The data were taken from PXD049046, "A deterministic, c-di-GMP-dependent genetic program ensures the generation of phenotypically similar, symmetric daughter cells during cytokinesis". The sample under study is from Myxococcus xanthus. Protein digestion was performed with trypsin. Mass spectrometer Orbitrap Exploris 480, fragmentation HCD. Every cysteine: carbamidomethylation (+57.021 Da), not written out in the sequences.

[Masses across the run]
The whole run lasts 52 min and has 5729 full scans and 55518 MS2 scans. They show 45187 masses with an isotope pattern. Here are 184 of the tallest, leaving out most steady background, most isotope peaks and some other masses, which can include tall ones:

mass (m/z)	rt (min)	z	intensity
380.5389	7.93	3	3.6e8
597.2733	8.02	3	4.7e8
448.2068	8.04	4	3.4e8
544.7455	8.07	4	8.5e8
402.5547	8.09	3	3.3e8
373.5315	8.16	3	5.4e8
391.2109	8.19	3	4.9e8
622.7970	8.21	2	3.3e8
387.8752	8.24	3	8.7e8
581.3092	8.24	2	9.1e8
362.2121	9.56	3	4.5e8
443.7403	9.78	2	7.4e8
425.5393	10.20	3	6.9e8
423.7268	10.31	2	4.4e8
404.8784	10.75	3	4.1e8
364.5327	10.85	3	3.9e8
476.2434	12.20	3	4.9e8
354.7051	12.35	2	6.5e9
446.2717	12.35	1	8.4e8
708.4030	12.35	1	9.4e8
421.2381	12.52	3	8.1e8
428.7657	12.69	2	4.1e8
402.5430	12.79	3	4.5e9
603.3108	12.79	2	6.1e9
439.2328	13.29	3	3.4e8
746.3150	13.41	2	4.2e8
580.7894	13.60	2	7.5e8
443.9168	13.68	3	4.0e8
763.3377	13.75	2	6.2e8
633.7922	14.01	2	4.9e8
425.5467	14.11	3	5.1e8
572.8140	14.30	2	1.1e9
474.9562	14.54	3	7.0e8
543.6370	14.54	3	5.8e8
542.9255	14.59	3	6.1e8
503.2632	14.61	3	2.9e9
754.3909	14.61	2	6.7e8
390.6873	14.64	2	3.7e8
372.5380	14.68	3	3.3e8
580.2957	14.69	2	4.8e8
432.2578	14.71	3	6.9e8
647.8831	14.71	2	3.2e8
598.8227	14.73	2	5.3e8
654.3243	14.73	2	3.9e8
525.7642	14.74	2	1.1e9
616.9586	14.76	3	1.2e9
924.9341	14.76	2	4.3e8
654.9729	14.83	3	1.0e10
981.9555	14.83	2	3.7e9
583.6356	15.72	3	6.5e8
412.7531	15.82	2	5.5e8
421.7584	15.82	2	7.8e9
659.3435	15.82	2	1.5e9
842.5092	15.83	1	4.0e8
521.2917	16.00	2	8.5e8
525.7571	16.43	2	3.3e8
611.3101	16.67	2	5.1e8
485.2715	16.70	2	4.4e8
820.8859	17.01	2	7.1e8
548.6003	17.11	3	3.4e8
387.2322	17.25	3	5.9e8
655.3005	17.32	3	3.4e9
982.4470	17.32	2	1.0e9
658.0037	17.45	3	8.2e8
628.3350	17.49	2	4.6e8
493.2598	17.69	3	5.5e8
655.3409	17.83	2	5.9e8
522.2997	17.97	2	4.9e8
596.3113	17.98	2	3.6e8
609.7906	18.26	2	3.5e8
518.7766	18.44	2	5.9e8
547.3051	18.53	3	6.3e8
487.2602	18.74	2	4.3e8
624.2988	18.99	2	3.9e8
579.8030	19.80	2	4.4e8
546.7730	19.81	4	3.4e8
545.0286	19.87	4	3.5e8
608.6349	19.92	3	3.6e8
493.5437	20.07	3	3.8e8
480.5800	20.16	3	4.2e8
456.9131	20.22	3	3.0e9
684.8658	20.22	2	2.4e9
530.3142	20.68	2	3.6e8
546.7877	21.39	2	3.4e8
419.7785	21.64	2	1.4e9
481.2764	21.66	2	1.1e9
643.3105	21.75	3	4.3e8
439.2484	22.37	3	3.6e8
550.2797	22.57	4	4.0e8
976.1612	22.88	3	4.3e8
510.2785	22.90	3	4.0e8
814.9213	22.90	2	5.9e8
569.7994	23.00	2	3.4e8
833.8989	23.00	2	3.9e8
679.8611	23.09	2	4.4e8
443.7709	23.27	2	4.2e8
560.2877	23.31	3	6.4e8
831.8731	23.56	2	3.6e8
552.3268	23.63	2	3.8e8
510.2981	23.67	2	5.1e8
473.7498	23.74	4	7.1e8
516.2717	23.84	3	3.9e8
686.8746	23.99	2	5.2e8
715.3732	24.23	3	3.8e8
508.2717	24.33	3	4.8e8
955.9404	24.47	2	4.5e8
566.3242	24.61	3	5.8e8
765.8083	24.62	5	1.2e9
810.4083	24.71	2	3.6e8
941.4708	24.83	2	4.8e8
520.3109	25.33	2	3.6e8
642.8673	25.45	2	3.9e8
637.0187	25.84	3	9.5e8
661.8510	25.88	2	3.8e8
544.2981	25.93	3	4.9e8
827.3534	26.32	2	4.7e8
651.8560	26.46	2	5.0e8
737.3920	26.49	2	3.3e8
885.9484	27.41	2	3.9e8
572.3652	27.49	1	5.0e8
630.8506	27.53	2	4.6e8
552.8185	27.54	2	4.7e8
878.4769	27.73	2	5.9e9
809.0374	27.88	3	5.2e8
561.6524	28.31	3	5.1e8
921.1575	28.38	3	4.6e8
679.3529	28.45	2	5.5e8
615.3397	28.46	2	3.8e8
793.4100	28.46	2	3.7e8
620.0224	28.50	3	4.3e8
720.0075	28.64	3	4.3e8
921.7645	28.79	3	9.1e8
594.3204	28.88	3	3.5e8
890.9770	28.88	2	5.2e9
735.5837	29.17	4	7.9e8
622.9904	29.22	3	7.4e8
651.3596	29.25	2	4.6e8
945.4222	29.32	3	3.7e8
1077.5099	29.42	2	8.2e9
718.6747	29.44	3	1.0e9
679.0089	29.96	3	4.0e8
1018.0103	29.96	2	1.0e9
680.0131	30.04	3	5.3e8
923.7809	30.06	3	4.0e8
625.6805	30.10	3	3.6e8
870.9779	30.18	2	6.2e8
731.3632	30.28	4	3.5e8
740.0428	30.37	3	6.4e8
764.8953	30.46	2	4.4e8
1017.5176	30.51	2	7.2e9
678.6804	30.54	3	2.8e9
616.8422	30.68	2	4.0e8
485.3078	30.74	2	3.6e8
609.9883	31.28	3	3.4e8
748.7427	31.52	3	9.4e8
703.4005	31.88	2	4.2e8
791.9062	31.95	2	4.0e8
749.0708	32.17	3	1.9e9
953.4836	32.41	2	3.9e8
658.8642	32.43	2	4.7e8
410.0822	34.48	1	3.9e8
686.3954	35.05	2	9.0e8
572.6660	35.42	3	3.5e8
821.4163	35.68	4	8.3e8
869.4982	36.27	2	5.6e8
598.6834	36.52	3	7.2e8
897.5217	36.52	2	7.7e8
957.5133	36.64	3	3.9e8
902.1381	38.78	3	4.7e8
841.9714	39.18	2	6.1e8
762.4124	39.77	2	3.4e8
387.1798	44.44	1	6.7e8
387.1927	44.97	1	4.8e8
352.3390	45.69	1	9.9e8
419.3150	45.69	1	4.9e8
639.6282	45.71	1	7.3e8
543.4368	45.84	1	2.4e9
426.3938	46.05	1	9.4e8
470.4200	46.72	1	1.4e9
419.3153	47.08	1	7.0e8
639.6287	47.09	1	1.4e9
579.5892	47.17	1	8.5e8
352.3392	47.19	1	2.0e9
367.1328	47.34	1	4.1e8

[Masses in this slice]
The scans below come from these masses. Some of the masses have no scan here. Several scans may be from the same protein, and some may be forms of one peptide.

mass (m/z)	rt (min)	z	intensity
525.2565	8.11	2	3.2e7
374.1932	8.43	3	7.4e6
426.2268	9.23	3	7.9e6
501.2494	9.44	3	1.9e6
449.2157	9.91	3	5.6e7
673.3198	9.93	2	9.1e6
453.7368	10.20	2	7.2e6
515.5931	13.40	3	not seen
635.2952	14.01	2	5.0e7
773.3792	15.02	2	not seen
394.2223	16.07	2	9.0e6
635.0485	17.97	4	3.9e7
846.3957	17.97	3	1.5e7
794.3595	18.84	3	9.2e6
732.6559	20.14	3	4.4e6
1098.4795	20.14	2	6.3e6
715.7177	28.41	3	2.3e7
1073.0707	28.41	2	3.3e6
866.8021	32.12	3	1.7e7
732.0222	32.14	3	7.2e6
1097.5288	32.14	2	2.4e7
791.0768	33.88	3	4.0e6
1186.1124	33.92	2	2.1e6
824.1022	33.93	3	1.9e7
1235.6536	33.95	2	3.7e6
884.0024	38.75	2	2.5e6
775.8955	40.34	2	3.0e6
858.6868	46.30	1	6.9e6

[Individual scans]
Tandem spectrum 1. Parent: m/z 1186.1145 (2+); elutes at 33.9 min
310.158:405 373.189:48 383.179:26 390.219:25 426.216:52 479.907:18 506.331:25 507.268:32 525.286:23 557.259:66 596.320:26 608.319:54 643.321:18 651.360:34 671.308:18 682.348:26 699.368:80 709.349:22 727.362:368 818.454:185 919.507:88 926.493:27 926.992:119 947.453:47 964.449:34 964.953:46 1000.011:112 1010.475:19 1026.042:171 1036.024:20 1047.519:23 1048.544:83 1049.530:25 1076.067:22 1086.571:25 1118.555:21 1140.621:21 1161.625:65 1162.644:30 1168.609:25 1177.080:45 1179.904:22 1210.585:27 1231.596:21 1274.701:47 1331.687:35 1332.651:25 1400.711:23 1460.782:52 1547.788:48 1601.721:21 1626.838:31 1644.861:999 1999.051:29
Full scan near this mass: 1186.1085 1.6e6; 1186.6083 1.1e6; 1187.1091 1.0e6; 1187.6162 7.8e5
Peak annotations: 507.27 y4; 608.32 y5; 818.45 y7; 919.51 y8; 1048.54 y9; 1161.63 y10; 1274.70 y11; 1460.78 y13; 1547.79 y14; 1644.86 y15; 1999.05 y16; 1000.01 y16++; 373.19 b4; 727.36 b5; 1210.59 b10; 1626.84 y15-H2O; 709.35 b5-H2O; 699.37 a5; 426.22 internal AK(+226.08); 557.26 internal MAK(+226.08)
Likeliest peptide: GLMAK(+226.08)PSGEIIETPITANFR, 0.90
Protein: DNA-directed RNA polymerase subunit beta' (rpoC, Q1D7U2)

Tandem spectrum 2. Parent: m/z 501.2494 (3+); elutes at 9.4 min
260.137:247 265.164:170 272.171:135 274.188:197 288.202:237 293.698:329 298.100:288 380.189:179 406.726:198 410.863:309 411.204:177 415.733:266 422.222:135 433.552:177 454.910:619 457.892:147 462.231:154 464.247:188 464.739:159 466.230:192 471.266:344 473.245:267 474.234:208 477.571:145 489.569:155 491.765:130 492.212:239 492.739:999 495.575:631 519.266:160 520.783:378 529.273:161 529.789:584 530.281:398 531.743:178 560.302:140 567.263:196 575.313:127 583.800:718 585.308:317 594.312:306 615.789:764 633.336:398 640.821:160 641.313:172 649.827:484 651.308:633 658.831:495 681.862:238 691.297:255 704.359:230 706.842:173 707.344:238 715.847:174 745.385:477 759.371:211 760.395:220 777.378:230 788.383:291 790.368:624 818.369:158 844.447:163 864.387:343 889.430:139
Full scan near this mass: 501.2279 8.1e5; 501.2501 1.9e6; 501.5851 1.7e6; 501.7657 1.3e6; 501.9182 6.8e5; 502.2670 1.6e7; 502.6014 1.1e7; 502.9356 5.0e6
Peak annotations: 293.70 y4++; 415.73 y6++; 473.25 y7++; 529.79 y8++; 594.31 y9++; 658.83 y10++; 715.85 y11++; 477.57 y11+++; 406.73 y6-H2O++; 464.25 y7-H2O++; 464.74 y7-NH3++; 520.78 y8-H2O++; 585.31 y9-H2O++; 649.83 y10-H2O++; 706.84 y11-H2O++; 707.34 y11-NH3++; 298.10 b3-NH3; 495.58 precursor-NH3+++
Likeliest peptide: ANEEIDEDRVRR, 0.99
Protein: DNA-directed RNA polymerase subunit beta' (rpoC, Q1D7U2)

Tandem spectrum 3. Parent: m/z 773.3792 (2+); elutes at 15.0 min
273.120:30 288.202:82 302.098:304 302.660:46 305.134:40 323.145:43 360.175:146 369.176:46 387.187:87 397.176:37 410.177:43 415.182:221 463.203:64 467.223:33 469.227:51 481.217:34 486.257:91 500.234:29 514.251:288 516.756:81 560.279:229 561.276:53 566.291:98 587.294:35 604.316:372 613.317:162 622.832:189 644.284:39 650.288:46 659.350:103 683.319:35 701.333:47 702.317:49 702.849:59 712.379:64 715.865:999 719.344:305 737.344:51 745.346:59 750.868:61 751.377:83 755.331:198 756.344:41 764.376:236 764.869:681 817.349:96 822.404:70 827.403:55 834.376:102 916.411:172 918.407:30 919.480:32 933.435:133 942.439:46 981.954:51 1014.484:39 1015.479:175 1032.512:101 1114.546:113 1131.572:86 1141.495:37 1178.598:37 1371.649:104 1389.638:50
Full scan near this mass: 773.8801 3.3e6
Peak annotations: 604.32 y5; 719.34 y6; 834.38 y7; 933.44 y8; 467.22 y8++; 1032.51 y9; 516.76 y9++; 1131.57 y10; 566.29 y10++; 622.83 y11++; 715.87 y13++; 302.10 b3; 415.18 b4; 514.25 b5; 613.32 b6; 712.38 b7; 942.44 b9; 1371.65 b13; 587.29 y5-NH3; 701.33 y6-H2O; 702.32 y6-NH3; 817.35 y7-NH3; 916.41 y8-NH3; 1014.48 y9-H2O; 1015.48 y9-NH3; 1114.55 y10-NH3; 397.18 b4-H2O; 387.19 a4; 486.26 a5; 764.38 precursor-H2O++; 764.87 precursor-NH3++
Likeliest peptide: N(+0.98)GEIVVVDDSGRER, 0.99
Protein: DNA-directed RNA polymerase subunit beta' (rpoC, Q1D7U2)

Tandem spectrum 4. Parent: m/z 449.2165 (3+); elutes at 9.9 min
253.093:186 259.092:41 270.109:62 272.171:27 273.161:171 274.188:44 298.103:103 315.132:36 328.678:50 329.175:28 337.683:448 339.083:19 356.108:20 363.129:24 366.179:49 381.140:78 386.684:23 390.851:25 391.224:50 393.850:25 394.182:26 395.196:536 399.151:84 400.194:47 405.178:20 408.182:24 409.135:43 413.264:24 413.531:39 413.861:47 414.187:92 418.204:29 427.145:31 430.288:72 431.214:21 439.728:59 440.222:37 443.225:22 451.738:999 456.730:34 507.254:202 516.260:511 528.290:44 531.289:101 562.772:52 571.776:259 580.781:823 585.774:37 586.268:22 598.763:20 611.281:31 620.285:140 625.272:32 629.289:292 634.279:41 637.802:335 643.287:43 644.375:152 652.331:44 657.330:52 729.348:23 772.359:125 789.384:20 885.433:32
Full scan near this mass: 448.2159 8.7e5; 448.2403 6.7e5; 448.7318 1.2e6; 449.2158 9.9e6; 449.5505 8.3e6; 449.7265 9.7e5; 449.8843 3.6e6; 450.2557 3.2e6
Relative to scan 2, this peptide measures about 156.10 Da lighter. Shifted by that mass, divided by the ion's charge: scan 2's y6++ to 337.68 (y5++ here), y7++ to 395.20 (y6++ here), y8++ to 451.74 (y7++ here), y9++ to 516.26 (y8++ here), y10++ to 580.78 (y9++ here).
Peak annotations: 274.19 y2; 430.29 y3; 273.16 y4++; 337.68 y5++; 789.38 y6; 395.20 y6++; 451.74 y7++; 516.26 y8++; 580.78 y9++; 637.80 y10++; 315.13 b3; 586.27 b10++; 413.26 y3-NH3; 528.29 y4-NH3; 657.33 y5-NH3; 328.68 y5-H2O++; 772.36 y6-NH3; 386.68 y6-NH3++; 443.23 y7-NH3++; 507.25 y8-H2O++; 571.78 y9-H2O++; 629.29 y10-NH3++; 298.10 b3-NH3; 427.15 b4-NH3; 259.09 internal EE
Likeliest peptide: ANEEIDEDRVR, 0.99
Protein: DNA-directed RNA polymerase subunit beta' (rpoC, Q1D7U2)
Likely also present: DHLINER (2+), giving 253.09 b2; 366.18 b3; 418.20 y3; 531.29 y4; 644.38 y5

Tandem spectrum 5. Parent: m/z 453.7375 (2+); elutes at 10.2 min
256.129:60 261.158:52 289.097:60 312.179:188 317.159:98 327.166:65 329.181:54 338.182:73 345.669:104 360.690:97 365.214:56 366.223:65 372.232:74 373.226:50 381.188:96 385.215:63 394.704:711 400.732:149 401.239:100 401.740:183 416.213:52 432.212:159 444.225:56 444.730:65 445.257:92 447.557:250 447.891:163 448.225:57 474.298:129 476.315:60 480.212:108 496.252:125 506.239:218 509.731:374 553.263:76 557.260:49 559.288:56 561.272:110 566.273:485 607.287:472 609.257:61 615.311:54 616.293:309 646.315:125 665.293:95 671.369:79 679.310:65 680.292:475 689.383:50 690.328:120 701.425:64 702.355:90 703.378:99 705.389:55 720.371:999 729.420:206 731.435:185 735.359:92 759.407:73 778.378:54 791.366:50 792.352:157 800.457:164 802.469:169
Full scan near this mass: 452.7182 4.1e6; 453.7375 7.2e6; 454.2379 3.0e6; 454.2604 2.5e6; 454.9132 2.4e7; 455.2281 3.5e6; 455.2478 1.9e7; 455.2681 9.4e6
Peak annotations: 506.24 y4; 607.29 y5; 720.37 y6; 360.69 y6++; 401.24 b4; 561.27 b5; 329.18 y3-NH3; 702.36 y6-H2O; 444.73 precursor-H2O++
Likeliest peptide: SVLTCQAK, 0.95
Protein: DNA-directed RNA polymerase subunit beta' (rpoC, Q1D7U2)

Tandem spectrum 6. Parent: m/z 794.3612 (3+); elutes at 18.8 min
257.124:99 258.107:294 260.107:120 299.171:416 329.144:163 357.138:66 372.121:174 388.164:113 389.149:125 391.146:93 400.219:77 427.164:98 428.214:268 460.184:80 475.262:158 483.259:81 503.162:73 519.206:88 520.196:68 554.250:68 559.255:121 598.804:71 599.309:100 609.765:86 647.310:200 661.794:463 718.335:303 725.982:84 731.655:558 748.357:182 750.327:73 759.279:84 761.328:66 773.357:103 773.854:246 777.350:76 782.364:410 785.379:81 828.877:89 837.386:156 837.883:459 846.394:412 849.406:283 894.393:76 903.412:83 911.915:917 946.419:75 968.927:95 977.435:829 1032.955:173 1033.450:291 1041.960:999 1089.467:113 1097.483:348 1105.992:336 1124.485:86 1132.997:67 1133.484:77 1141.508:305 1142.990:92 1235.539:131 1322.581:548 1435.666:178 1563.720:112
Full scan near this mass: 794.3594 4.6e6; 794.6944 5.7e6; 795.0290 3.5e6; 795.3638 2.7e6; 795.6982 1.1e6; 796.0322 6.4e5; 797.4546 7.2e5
Peak annotations: 475.26 y4; 647.31 y6; 748.36 y7; 849.41 y8; 554.25 y10++; 1235.54 y11; 1322.58 y12; 661.79 y12++; 1435.67 y13; 718.34 y13++; 1563.72 y14; 782.36 y14++; 846.39 y15++; 911.92 y16++; 977.44 y17++; 1041.96 y18++; 1105.99 y19++; 1141.51 y20++; 299.17 b3; 428.21 b4; 559.26 b5; 946.42 b8; 1089.47 b19++; 609.77 y11-NH3++; 773.36 y14-H2O++; 773.85 y14-NH3++; 837.39 y15-H2O++; 837.88 y15-NH3++; 968.93 y17-NH3++; 1032.96 y18-H2O++; 1033.45 y18-NH3++; 1133.00 y20-NH3++; 400.22 a4; 257.12 internal QQ; 258.11 internal QE; 260.11 internal MQ; 329.14 internal AQE; 388.16 internal MQQ; 389.15 internal QEM; 391.15 internal MMQ; 460.18 internal AQEM; 519.21 internal MMQQ
Likeliest peptide: VAQEMMQQISQEETTGDRDGK, 0.99
Protein: DNA-directed RNA polymerase subunit beta' (rpoC, Q1D7U2)

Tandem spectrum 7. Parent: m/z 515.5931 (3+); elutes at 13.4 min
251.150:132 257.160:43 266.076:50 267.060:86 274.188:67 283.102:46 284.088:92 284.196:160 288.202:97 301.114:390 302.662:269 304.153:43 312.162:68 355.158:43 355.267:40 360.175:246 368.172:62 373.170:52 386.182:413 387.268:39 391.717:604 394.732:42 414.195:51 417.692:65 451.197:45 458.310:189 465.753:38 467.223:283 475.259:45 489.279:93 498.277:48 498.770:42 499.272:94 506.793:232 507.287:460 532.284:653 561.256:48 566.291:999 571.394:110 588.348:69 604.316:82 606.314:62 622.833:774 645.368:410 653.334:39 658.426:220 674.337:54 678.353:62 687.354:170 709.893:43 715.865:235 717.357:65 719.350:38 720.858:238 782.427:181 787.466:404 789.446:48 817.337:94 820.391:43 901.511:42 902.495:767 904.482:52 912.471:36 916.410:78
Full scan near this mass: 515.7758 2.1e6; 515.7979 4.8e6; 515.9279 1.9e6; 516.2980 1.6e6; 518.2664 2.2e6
Against scan 3, the neutral mass is about 0.99 Da lighter. The peaks in common include that scan's y5, y8++, y10++, y11++ and y13++. Moved by the same mass: that scan's b3 to 301.11, b4 to 414.20.
Peak annotations: 604.32 y5; 302.66 y5++; 360.18 y6++; 417.69 y7++; 467.22 y8++; 566.29 y10++; 622.83 y11++; 687.35 y12++; 715.87 y13++; 301.11 b3; 414.20 b4; 499.27 y4-H2O; 817.34 y7-NH3; 916.41 y8-NH3; 678.35 y12-H2O++; 283.10 b3-H2O; 284.09 b3-NH3
Likeliest peptide: NGEIVVVDDSGRER, 0.99
Protein: DNA-directed RNA polymerase subunit beta' (rpoC, Q1D7U2)
Likely also present: KDESIAIVR (2+), giving 274.19 y2; 373.17 b3; 387.27 y3; 458.31 y4; 571.39 y5; 658.43 y6; 787.47 y7; 902.50 y8

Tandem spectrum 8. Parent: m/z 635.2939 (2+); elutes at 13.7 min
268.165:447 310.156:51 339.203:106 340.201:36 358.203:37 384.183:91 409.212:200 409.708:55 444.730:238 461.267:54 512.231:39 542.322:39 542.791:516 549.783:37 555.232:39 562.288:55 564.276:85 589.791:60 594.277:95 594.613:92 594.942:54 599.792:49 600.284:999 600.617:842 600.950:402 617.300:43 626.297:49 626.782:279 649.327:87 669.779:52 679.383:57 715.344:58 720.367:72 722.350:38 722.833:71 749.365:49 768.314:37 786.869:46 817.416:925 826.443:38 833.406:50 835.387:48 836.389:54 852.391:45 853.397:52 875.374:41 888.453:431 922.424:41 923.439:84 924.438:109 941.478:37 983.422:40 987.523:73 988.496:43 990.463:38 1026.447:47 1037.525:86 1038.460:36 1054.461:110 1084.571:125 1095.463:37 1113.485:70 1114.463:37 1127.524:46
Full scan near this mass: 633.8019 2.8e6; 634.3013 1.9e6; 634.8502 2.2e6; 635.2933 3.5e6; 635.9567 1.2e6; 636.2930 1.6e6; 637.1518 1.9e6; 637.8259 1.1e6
Peak annotations: 555.23 y4; 1113.49 y9; 715.34 b6; 875.37 b7; 1038.46 b8; 1095.46 b9; 626.30 precursor-H2O++; 626.78 precursor-NH3++
Likeliest peptide: RGICVECYGR, 0.90
Protein: DNA-directed RNA polymerase subunit beta' (rpoC, Q1D7U2)
Likely also present: AIPVAPASGATASR (2+), giving 562.29 y6; 649.33 y7; 817.42 y9; 888.45 y10; 1084.57 y12

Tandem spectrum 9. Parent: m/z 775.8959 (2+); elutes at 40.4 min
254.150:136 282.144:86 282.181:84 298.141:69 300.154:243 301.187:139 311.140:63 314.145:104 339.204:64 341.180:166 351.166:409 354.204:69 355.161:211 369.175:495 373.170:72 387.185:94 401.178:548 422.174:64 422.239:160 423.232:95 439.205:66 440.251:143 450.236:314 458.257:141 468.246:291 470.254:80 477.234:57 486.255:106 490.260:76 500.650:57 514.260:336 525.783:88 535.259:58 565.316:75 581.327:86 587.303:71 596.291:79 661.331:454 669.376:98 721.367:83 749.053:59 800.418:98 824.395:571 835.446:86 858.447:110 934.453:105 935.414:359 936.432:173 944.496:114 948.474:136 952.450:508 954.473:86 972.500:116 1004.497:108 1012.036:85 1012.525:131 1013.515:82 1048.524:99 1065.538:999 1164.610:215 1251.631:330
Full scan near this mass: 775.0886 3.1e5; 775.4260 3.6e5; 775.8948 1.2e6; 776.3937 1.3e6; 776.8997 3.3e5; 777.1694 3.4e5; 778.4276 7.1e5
Peak annotations: 314.15 y3; 401.18 y4; 514.26 y5; 661.33 y6; 824.40 y7; 952.45 y8; 1065.54 y9; 1164.61 y10; 1251.63 y11; 300.15 b3; 387.19 b4; 486.26 b5; 934.45 y8-H2O; 935.41 y8-NH3; 1048.52 y9-NH3; 282.14 b3-H2O; 369.18 b4-H2O; 468.25 b5-H2O; 581.33 b6-H2O; 458.26 a5; 311.14 internal YF
Likeliest peptide: EGLSVLQYFISTHG, 0.99
Protein: DNA-directed RNA polymerase subunit beta' (rpoC, Q1D7U2)

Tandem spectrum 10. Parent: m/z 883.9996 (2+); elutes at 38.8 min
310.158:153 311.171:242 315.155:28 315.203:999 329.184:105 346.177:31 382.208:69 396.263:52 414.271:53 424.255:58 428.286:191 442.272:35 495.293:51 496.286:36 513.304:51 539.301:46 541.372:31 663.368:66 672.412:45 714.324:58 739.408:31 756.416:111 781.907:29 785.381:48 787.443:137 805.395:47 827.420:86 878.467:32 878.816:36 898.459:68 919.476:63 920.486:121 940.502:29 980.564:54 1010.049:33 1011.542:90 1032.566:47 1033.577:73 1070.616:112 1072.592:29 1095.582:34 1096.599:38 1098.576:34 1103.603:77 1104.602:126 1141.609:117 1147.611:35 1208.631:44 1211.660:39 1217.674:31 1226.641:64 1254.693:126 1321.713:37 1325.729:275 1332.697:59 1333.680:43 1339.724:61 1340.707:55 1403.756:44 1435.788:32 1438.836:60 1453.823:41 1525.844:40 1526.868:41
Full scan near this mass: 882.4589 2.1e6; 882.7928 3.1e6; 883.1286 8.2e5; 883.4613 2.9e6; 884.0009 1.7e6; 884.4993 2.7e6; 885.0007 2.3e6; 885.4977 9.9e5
Peak annotations: 315.20 y3; 428.29 y4; 541.37 y5; 672.41 y6; 787.44 y7; 1141.61 y8; 1254.69 y9; 1325.73 y10; 663.37 y10++; 1438.84 y11; 1525.84 y12; 329.18 b4; 442.27 b5; 513.30 b6; 980.56 b8; 1095.58 b9; 1226.64 b10; 1339.72 b11; 311.17 b4-H2O; 424.26 b5-H2O; 495.29 b6-H2O; 539.30 b9-H2O++; 1208.63 b10-H2O; 1321.71 b11-H2O; 1435.79 b12-NH3; 414.27 a5
Likeliest peptide: AGISIALK(+226.08)DMIIPAK, 0.90
Protein: DNA-directed RNA polymerase subunit beta' (rpoC, Q1D7U2)

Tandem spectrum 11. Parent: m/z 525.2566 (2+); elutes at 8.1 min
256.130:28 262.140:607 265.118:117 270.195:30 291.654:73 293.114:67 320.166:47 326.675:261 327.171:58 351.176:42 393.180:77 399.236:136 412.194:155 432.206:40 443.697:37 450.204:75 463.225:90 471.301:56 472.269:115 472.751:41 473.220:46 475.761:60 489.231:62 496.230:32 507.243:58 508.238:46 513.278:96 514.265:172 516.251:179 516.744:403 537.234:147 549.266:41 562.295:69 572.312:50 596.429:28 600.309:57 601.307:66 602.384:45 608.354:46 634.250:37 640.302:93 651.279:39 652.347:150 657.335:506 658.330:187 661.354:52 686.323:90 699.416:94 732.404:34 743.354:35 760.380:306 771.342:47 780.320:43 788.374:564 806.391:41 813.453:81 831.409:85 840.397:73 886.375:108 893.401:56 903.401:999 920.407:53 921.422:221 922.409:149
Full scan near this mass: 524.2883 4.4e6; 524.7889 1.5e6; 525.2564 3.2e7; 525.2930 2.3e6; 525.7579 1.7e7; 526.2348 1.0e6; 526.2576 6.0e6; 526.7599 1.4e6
Peak annotations: 262.14 y2; 393.18 y3; 450.20 y4; 537.23 y5; 651.28 y6; 780.32 y7; 893.40 y8; 270.20 b2; 399.24 b3; 513.28 b4; 600.31 b5; 657.34 b6; 788.37 b7; 903.40 b8; 634.25 y6-NH3; 291.65 b5-H2O++; 640.30 b6-NH3; 320.17 b6-H2O++; 771.34 b7-NH3; 886.38 b8-NH3; 443.70 b8-NH3++; 572.31 a5; 760.38 a7; 516.25 precursor-H2O++; 516.74 precursor-NH3++
Likeliest peptide: RIENSGMDK, 0.99
Protein: DNA-directed RNA polymerase subunit beta' (rpoC, Q1D7U2)

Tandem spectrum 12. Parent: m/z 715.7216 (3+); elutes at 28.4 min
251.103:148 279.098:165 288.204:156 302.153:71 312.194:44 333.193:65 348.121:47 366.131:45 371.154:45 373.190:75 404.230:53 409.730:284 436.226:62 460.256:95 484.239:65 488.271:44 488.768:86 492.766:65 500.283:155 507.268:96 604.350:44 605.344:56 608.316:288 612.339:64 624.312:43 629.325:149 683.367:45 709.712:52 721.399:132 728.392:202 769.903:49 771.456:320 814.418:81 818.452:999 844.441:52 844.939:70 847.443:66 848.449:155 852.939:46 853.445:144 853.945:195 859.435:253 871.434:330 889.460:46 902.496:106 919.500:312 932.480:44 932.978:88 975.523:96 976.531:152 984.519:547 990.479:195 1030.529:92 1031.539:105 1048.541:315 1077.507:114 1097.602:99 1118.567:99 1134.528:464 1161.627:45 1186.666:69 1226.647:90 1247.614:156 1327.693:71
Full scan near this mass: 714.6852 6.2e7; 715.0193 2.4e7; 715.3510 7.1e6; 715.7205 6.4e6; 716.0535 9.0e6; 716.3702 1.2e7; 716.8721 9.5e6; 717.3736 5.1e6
Against scan 1, this peptide measures about 226.07 Da lighter. The peaks in common include that scan's b4, y4, y5, y7, y8, y9 and y10. Shifted by that mass: that scan's b10 to 984.52.
Peak annotations: 436.23 y3; 507.27 y4; 608.32 y5; 721.40 y6; 818.45 y7; 409.73 y7++; 919.50 y8; 460.26 y8++; 1048.54 y9; 1161.63 y10; 302.15 b3; 373.19 b4; 871.43 b9; 984.52 b10; 492.77 b10++; 1097.60 b11; 1226.65 b12; 1327.69 b13; 1030.53 y9-H2O; 814.42 y15-NH3++; 709.71 precursor-H2O+++; 312.19 internal TPI; 371.15 internal PSGE; 484.24 internal PSGEI; 1031.54 y9-H2O 13C
Likeliest peptide: GLMAKPSGEIIETPITANFR, 0.90
Protein: DNA-directed RNA polymerase subunit beta' (rpoC, Q1D7U2)
Likely also present: ALIGSMMVEPDLR (2+), giving 288.20 y2; 500.28 y4; 629.33 y5; 728.39 y6; 859.44 y7; 990.48 y8; 1077.51 y9; 1134.53 y10; 1247.61 y11

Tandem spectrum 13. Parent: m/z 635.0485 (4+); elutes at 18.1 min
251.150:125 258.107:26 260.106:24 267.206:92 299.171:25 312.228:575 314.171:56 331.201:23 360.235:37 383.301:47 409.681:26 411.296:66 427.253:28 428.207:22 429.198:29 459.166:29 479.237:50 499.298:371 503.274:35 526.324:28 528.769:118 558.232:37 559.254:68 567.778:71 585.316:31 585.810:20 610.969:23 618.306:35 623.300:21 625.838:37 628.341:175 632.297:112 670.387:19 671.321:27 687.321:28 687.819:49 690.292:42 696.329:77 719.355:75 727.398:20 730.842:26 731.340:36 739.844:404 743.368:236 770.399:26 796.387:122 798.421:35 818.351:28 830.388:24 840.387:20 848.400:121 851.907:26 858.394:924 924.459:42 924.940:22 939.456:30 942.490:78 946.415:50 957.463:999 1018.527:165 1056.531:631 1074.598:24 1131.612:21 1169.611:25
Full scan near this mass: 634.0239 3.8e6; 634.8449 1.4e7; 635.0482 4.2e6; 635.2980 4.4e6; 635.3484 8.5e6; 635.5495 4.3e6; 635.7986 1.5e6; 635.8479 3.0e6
Against scan 6, this peptide measures about 156.10 Da heavier. The peaks in common include scan 6's b3, b5 and b8. Shifted by that mass, divided by the ion's charge: scan 6's y10++ to 632.30 (y11++ here), y12++ to 739.84 (y13++ here), y13++ to 796.39 (y14++ here).
Peak annotations: 360.24 y3; 567.78 y10++; 632.30 y11++; 696.33 y12++; 739.84 y13++; 796.39 y14++; 299.17 b3; 559.25 b5; 690.29 b6; 818.35 b7; 946.42 b8; 623.30 y11-H2O++; 687.32 y12-H2O++; 687.82 y12-NH3++; 730.84 y13-H2O++; 851.91 y15-NH3++; 731.34 y13-H2O++ 13C
Likeliest peptide: VAQEMMQQISQEETTGDRDGKR, 0.99
Protein: DNA-directed RNA polymerase subunit beta' (rpoC, Q1D7U2)

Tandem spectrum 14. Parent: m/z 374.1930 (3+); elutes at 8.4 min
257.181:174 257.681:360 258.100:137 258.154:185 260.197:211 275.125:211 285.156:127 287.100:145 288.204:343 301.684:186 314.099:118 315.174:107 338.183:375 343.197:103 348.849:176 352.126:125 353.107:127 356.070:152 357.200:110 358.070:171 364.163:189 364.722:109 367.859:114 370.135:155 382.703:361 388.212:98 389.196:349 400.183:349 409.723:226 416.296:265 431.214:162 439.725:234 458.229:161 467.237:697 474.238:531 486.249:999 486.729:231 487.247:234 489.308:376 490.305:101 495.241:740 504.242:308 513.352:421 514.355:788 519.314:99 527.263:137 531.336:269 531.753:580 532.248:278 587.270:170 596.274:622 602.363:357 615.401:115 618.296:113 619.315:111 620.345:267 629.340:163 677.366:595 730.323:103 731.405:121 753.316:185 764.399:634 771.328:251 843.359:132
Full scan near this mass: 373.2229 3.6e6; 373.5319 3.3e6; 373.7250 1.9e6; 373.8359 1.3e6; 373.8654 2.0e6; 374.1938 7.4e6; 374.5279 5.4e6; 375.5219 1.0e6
Peak annotations: 489.31 y4; 620.35 y5; 677.37 y6; 764.40 y7; 382.70 y7++; 439.73 y8++; 504.24 y9++; 431.21 y8-NH3++; 495.24 y9-H2O++; 343.20 internal DKV; 474.24 internal MDKV
Likeliest peptide: IENSGMDKVK, 0.99
Protein: DNA-directed RNA polymerase subunit beta' (rpoC, Q1D7U2)

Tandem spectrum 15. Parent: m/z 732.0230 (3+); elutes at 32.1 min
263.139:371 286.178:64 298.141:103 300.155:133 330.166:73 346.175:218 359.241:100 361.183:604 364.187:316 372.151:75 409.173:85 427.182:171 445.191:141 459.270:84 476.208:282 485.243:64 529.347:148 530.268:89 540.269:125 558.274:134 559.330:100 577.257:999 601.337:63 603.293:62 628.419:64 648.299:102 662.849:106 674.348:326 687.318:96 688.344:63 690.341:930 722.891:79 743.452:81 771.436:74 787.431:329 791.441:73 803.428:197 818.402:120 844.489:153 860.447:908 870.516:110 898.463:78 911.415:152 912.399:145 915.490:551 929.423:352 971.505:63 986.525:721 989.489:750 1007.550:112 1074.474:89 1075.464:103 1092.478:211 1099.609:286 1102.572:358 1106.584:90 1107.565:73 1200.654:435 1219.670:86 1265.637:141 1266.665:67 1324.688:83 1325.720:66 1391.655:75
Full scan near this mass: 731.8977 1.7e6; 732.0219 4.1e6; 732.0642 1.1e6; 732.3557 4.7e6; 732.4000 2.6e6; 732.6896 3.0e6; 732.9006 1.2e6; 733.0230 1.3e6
Peak annotations: 361.18 y3; 476.21 y4; 577.26 y5; 690.34 y6; 803.43 y7; 860.45 y8; 989.49 y9; 1102.57 y10; 1265.64 y11; 445.19 b4; 558.27 b5; 687.32 b6; 929.42 b8; 1092.48 b9; 688.34 y12-H2O++; 298.14 b3-H2O; 427.18 b4-H2O; 540.27 b5-H2O; 911.42 b8-H2O; 912.40 b8-NH3; 1074.47 b9-H2O; 1075.46 b9-NH3; 300.16 internal LEG; 330.17 internal SEI; 372.15 internal ENQ
Likeliest peptide: EVSEIENQYLEGLITDGER, 0.99
Protein: DNA-directed RNA polymerase subunit beta' (rpoC, Q1D7U2)
Likely also present: YVTLAQLDEALAR (2+), giving 263.14 b2; 359.24 y3; 364.19 b3; 674.35 y6; 787.43 y7; 915.49 y8; 986.53 y9; 1099.61 y10; 1200.65 y11

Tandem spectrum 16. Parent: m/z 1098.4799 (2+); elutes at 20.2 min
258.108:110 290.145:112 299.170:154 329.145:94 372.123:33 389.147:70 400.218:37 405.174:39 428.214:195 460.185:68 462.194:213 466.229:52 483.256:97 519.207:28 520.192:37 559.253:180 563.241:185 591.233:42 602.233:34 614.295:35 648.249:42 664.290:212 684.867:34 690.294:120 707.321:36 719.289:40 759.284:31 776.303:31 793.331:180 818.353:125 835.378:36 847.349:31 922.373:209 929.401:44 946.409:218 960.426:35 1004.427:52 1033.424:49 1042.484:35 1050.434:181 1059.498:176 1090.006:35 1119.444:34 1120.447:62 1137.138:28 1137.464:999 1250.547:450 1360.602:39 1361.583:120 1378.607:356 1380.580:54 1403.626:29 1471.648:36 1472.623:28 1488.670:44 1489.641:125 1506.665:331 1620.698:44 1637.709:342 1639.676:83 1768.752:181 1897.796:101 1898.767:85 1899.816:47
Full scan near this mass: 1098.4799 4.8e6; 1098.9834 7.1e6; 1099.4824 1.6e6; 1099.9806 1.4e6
Against scan 6, this peptide measures about 185.12 Da lighter. The peaks in common include that scan's b3, b4, b5 and b8. Moved by the same mass: that scan's y4 to 290.15 (y2 here), y6 to 462.19 (y4 here), y7 to 563.24 (y5 here), y8 to 664.29 (y6 here), y11 to 1050.43 (y9 here).
Peak annotations: 290.15 y2; 405.17 y3; 462.19 y4; 563.24 y5; 664.29 y6; 793.33 y7; 922.37 y8; 1050.43 y9; 1137.46 y10; 1250.55 y11; 1378.61 y12; 1506.67 y13; 1637.71 y14; 1768.75 y15; 1897.80 y16; 299.17 b3; 428.21 b4; 559.25 b5; 690.29 b6; 818.35 b7; 946.41 b8; 1059.50 b9; 1403.63 b12; 776.30 y7-NH3; 1119.44 y10-H2O; 1120.45 y10-NH3; 1360.60 y12-H2O; 1361.58 y12-NH3; 1489.64 y13-NH3; 1004.43 y17-H2O++; 400.22 a4; 258.11 internal QE; 329.15 internal AQE; 389.15 internal QEM; 460.19 internal AQEM; 519.21 internal MMQQ; 520.19 internal QEMM
Likeliest peptide: VAQEMMQQISQEETTGDRD, 0.99
Protein: DNA-directed RNA polymerase subunit beta' (rpoC, Q1D7U2)

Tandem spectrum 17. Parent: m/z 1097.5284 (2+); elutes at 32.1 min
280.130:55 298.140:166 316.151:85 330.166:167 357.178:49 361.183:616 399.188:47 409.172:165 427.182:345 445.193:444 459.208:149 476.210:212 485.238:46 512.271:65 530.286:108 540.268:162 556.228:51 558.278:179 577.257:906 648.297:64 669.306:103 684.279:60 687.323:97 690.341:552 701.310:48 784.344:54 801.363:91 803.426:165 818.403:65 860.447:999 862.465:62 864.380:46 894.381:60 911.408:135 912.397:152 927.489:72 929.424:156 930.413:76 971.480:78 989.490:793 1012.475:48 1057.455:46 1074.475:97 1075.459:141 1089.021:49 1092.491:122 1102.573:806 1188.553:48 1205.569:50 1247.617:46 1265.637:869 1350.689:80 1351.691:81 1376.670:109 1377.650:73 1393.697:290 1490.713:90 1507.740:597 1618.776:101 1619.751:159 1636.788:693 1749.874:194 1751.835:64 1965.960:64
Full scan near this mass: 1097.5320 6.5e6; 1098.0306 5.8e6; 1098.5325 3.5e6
The same neutral mass as scan 15, in a different charge state and at about the same time. Recurring here: that scan's y4, y5, y6, y7, y8, y9, y10 and y11.
Peak annotations: 361.18 y3; 476.21 y4; 577.26 y5; 690.34 y6; 803.43 y7; 860.45 y8; 989.49 y9; 1102.57 y10; 1265.64 y11; 1393.70 y12; 1507.74 y13; 1636.79 y14; 1749.87 y15; 316.15 b3; 445.19 b4; 558.28 b5; 687.32 b6; 801.36 b7; 929.42 b8; 1092.49 b9; 1205.57 b10; 971.48 y9-H2O; 1247.62 y11-H2O; 1376.67 y12-NH3; 1490.71 y13-NH3; 1618.78 y14-H2O; 1619.75 y14-NH3; 298.14 b3-H2O; 427.18 b4-H2O; 540.27 b5-H2O; 669.31 b6-H2O; 911.41 b8-H2O; 912.40 b8-NH3; 1074.48 b9-H2O; 1075.46 b9-NH3; 1188.55 b10-NH3; 530.29 a5; 1089.02 precursor-NH3++; 330.17 internal SEI; 357.18 internal IEN; 459.21 internal SEIE; 485.24 internal IENQ
Likeliest peptide: EVSEIENQYLEGLITDGER, 0.99
Protein: DNA-directed RNA polymerase subunit beta' (rpoC, Q1D7U2)

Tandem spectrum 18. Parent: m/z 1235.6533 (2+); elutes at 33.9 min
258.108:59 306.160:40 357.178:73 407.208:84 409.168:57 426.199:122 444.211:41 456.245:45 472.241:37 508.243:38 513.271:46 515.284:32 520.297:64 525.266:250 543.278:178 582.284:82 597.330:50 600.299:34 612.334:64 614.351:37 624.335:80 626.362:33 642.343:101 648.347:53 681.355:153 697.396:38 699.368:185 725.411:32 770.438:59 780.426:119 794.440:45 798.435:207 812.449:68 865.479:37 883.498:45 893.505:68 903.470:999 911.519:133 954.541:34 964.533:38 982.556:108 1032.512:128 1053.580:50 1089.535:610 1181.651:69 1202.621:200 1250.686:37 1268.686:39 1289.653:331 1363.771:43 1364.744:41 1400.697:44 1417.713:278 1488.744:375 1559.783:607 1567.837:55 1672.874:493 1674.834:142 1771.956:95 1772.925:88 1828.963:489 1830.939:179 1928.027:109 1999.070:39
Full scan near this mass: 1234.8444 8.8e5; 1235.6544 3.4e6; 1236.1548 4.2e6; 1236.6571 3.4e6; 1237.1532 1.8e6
Peak annotations: 306.16 y2; 407.21 y3; 520.30 y4; 648.35 y5; 903.47 y8; 1032.51 y9; 1089.54 y10; 1202.62 y11; 1289.65 y12; 1417.71 y13; 1488.74 y14; 1559.78 y15; 1672.87 y16; 1771.96 y17; 1828.96 y18; 1928.03 y19; 1999.07 y20; 472.24 b5; 543.28 b6; 642.34 b7; 699.37 b8; 798.44 b9; 911.52 b10; 982.56 b11; 1181.65 b13; 1268.69 b14; 1567.84 b17; 1400.70 y13-NH3; 525.27 b6-H2O; 624.34 b7-H2O; 681.36 b8-H2O; 780.43 b9-H2O; 893.51 b10-H2O; 1250.69 b14-H2O; 1363.77 b15-H2O; 1364.74 b15-NH3; 515.28 a6; 614.35 a7; 770.44 a9; 258.11 internal GEA; 357.18 internal VGEA
Likeliest peptide: VSVGEAVGVIAAQSIGEPGTQLTMR, 0.99
Protein: DNA-directed RNA polymerase subunit beta' (rpoC, Q1D7U2)

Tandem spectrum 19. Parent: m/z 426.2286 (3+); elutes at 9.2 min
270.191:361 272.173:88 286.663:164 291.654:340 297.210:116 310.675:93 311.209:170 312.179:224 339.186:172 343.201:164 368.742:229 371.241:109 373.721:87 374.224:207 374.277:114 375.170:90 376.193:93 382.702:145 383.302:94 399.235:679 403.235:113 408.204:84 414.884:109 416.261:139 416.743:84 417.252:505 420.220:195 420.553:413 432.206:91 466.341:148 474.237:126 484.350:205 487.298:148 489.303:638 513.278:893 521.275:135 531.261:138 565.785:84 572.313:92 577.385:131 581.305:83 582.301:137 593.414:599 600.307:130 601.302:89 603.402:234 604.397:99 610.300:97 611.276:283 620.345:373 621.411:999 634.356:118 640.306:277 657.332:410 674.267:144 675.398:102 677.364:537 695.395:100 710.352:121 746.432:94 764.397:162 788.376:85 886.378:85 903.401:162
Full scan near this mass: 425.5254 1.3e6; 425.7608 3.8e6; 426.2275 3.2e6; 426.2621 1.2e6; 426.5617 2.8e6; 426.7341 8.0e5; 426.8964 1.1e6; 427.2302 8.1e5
Compared with scan 14, this peptide measures about 156.11 Da heavier. Shared peaks include that scan's y4, y5, y6, y7 and y7++.
Peak annotations: 374.28 y3; 489.30 y4; 620.35 y5; 310.68 y5++; 677.36 y6; 339.19 y6++; 764.40 y7; 382.70 y7++; 270.19 b2; 399.24 b3; 513.28 b4; 600.31 b5; 657.33 b6; 788.38 b7; 903.40 b8; 565.79 b10++; 582.30 b5-H2O; 291.65 b5-H2O++; 640.31 b6-NH3; 886.38 b8-NH3; 371.24 a3; 572.31 a5; 420.22 precursor-H2O+++; 420.55 precursor-NH3+++; 375.17 internal MDK; 474.24 internal MDKV
Likeliest peptide: RIENSGMDKVK, 0.99
Protein: DNA-directed RNA polymerase subunit beta' (rpoC, Q1D7U2)

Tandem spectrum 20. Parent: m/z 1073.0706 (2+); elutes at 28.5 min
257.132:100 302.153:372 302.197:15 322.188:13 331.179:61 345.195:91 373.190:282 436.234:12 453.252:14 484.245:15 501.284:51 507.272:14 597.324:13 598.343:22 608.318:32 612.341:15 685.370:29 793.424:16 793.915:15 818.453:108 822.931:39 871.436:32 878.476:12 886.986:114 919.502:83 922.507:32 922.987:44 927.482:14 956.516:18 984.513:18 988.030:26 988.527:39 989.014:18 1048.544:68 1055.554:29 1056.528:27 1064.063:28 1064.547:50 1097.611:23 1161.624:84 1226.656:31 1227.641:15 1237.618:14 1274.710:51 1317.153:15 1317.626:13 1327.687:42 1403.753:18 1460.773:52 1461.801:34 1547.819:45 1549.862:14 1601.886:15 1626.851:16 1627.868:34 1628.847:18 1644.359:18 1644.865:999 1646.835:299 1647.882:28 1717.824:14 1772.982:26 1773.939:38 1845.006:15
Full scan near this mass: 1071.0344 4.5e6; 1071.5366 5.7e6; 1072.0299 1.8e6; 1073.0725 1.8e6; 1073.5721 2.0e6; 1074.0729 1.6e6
The same neutral mass as scan 12, in a different charge state and at about the same time. The peaks in common include that scan's b13, y3, y4, y5, y7, y8, y9 and y10.
Peak annotations: 322.19 y2; 436.23 y3; 507.27 y4; 608.32 y5; 818.45 y7; 919.50 y8; 1048.54 y9; 1161.62 y10; 1274.71 y11; 1403.75 y12; 1460.77 y13; 1547.82 y14; 1644.87 y15; 822.93 y15++; 1772.98 y16; 886.99 y16++; 922.51 y17++; 988.03 y18++; 302.15 b3; 373.19 b4; 501.28 b5; 598.34 b6; 685.37 b7; 871.44 b9; 984.51 b10; 1097.61 b11; 1226.66 b12; 1327.69 b13; 1626.85 y15-H2O; 878.48 y16-NH3++; 484.25 b10-NH3++; 345.20 a4; 1064.06 precursor-H2O++; 1064.55 precursor-NH3++; 331.18 internal MAK; 597.32 internal PSGEII; 988.53 y18++ 13C
Likeliest peptide: GLMAKPSGEIIETPITANFR, 0.99
Protein: DNA-directed RNA polymerase subunit beta' (rpoC, Q1D7U2)

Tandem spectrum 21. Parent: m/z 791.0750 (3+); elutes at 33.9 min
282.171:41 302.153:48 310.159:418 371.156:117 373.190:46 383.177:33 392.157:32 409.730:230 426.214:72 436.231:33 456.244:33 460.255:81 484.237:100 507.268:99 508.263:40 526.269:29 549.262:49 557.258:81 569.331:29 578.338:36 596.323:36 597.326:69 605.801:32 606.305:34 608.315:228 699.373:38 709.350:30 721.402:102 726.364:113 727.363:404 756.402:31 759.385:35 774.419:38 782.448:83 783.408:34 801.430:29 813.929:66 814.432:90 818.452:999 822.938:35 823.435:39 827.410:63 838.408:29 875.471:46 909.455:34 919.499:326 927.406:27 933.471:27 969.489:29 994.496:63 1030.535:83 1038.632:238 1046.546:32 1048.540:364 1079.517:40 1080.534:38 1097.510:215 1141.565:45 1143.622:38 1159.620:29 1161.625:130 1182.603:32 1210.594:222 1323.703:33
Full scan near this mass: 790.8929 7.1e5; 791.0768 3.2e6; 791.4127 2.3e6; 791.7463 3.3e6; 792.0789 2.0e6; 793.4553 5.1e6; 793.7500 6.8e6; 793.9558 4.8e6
Same neutral mass as scan 1, at another charge and at about the same time. The peaks in common include scan 1's b5, b10, y4, y5, y7, y8, y9 and y10.
Peak annotations: 436.23 y3; 507.27 y4; 608.32 y5; 721.40 y6; 818.45 y7; 409.73 y7++; 919.50 y8; 460.26 y8++; 1048.54 y9; 1161.63 y10; 822.94 y15++; 302.15 b3; 373.19 b4; 727.36 b5; 1097.51 b9; 549.26 b9++; 1210.59 b10; 605.80 b10++; 801.43 y7-NH3; 1030.54 y9-H2O; 1143.62 y10-H2O; 813.93 y15-H2O++; 709.35 b5-H2O; 1182.60 a10; 371.16 internal PSGE; 426.21 internal AK(+226.08); 484.24 internal PSGEI; 557.26 internal MAK(+226.08); 597.33 internal PSGEII; 606.31 b10++ 13C; 814.43 y15-H2O++ 13C; 823.44 y15++ 13C
Likeliest peptide: GLMAK(+226.08)PSGEIIETPITANFR, 0.90
Protein: DNA-directed RNA polymerase subunit beta' (rpoC, Q1D7U2)

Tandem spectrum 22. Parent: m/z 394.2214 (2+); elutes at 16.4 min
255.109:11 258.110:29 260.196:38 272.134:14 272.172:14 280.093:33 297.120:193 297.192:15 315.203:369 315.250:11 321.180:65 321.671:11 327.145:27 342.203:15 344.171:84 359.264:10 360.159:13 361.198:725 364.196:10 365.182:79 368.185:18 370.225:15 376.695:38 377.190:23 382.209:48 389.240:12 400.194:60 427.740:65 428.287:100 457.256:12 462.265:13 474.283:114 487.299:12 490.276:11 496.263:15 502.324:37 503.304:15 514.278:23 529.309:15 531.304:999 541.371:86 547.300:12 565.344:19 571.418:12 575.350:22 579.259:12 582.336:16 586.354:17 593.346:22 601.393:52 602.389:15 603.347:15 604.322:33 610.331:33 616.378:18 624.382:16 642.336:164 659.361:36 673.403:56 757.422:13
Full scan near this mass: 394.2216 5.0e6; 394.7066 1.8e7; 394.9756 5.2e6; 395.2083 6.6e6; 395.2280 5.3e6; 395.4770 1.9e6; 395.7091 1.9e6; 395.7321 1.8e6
Against scan 10, the neutral mass is about 979.56 Da lighter. Shared peaks include that scan's y3, y4 and y5. Shifted by that mass: that scan's b11 to 360.16 (b3 here).
Peak annotations: 315.20 y3; 428.29 y4; 541.37 y5; 360.16 b3; 297.19 y3-H2O
Likeliest peptide: DMIIPAK, 0.85
Protein: DNA-directed RNA polymerase subunit beta' (rpoC, Q1D7U2)

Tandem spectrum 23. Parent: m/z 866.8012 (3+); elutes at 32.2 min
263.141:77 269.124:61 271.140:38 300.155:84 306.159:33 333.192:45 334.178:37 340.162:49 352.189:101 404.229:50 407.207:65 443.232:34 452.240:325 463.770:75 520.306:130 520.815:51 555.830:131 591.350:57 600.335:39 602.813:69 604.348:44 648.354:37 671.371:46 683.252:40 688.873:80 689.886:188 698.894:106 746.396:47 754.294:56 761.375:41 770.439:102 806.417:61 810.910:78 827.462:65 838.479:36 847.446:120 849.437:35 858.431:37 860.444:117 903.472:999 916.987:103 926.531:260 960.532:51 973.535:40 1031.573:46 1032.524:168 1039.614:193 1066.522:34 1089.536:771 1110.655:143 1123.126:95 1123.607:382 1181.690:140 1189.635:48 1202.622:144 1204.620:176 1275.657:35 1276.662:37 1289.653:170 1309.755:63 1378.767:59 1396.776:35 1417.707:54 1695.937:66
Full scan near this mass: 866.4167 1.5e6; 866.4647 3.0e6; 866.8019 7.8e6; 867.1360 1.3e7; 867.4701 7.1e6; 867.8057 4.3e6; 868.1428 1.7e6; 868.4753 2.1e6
Compared with scan 18, the neutral mass is about 128.09 Da heavier. The peaks in common include that scan's y3, y5, y8, y9, y10, y11, y12 and y13. Moved by the same mass: scan 18's b5 to 600.34 (b6 here), b6 to 671.37 (b7 here), b7 to 770.44 (b8 here), b8 to 827.46 (b9 here), b9 to 926.53 (b10 here).
Peak annotations: 306.16 y2; 407.21 y3; 648.35 y5; 806.42 y7; 903.47 y8; 452.24 y8++; 1032.52 y9; 1089.54 y10; 1202.62 y11; 1289.65 y12; 1417.71 y13; 600.34 b6; 671.37 b7; 770.44 b8; 827.46 b9; 926.53 b10; 463.77 b10++; 1039.61 b11; 520.31 b11++; 1110.66 b12; 555.83 b12++; 1181.69 b13; 591.35 b13++; 1309.76 b14; 1396.78 b15; 698.89 b15++; 1695.94 b18; 443.23 y8-H2O++; 1378.77 b15-H2O; 689.89 b15-H2O++; 916.99 b20-NH3++; 271.14 internal AAQ; 300.16 internal EAV
Likeliest peptide: KVSVGEAVGVIAAQSIGEPGTQLTMR, 0.99
Protein: DNA-directed RNA polymerase subunit beta' (rpoC, Q1D7U2)

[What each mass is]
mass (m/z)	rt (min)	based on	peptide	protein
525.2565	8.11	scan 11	RIENSGMDK	rpoC
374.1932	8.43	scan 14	IENSGMDKVK	rpoC
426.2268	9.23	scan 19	RIENSGMDKVK	rpoC
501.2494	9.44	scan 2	ANEEIDEDRVRR	rpoC
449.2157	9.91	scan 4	ANEEIDEDRVR	rpoC
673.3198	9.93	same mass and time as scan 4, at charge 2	ANEEIDEDRVR	rpoC
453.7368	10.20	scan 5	SVLTCQAK	rpoC
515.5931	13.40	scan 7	NGEIVVVDDSGRER	rpoC
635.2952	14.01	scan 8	RGICVECYGR	rpoC
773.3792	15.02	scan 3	N(+0.98)GEIVVVDDSGRER	rpoC
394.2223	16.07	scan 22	DMIIPAK	rpoC
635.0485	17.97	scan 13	VAQEMMQQISQEETTGDRDGKR	rpoC
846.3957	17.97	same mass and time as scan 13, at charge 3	VAQEMMQQISQEETTGDRDGKR	rpoC
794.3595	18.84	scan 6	VAQEMMQQISQEETTGDRDGK	rpoC
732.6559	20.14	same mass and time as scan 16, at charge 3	VAQEMMQQISQEETTGDRD	rpoC
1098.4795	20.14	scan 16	VAQEMMQQISQEETTGDRD	rpoC
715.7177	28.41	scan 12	GLMAKPSGEIIETPITANFR	rpoC
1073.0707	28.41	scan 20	GLMAKPSGEIIETPITANFR	rpoC
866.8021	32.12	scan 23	KVSVGEAVGVIAAQSIGEPGTQLTMR	rpoC
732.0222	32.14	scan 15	EVSEIENQYLEGLITDGER	rpoC
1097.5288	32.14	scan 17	EVSEIENQYLEGLITDGER	rpoC
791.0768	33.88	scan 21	GLMAK(+226.08)PSGEIIETPITANFR	rpoC
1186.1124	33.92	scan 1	GLMAK(+226.08)PSGEIIETPITANFR	rpoC
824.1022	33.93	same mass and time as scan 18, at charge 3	VSVGEAVGVIAAQSIGEPGTQLTMR	rpoC
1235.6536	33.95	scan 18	VSVGEAVGVIAAQSIGEPGTQLTMR	rpoC
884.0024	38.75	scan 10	AGISIALK(+226.08)DMIIPAK	rpoC
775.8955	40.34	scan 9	EGLSVLQYFISTHG	rpoC
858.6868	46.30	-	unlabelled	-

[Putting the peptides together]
- Scans 1, 2, 3, 4, 5, 6, 7, 8, 9, 10, 11, 12, 13, 14, 15, 16, 17, 18, 19, 20, 21, 22 and 23: 18 peptides of DNA-directed RNA polymerase subunit beta' (rpoC, Q1D7U2). These scans cover residues 623-637, 648-666, 681-702, 736-769, 851-872, 875-892, 899-924 and 970-983 of its 1403 residues.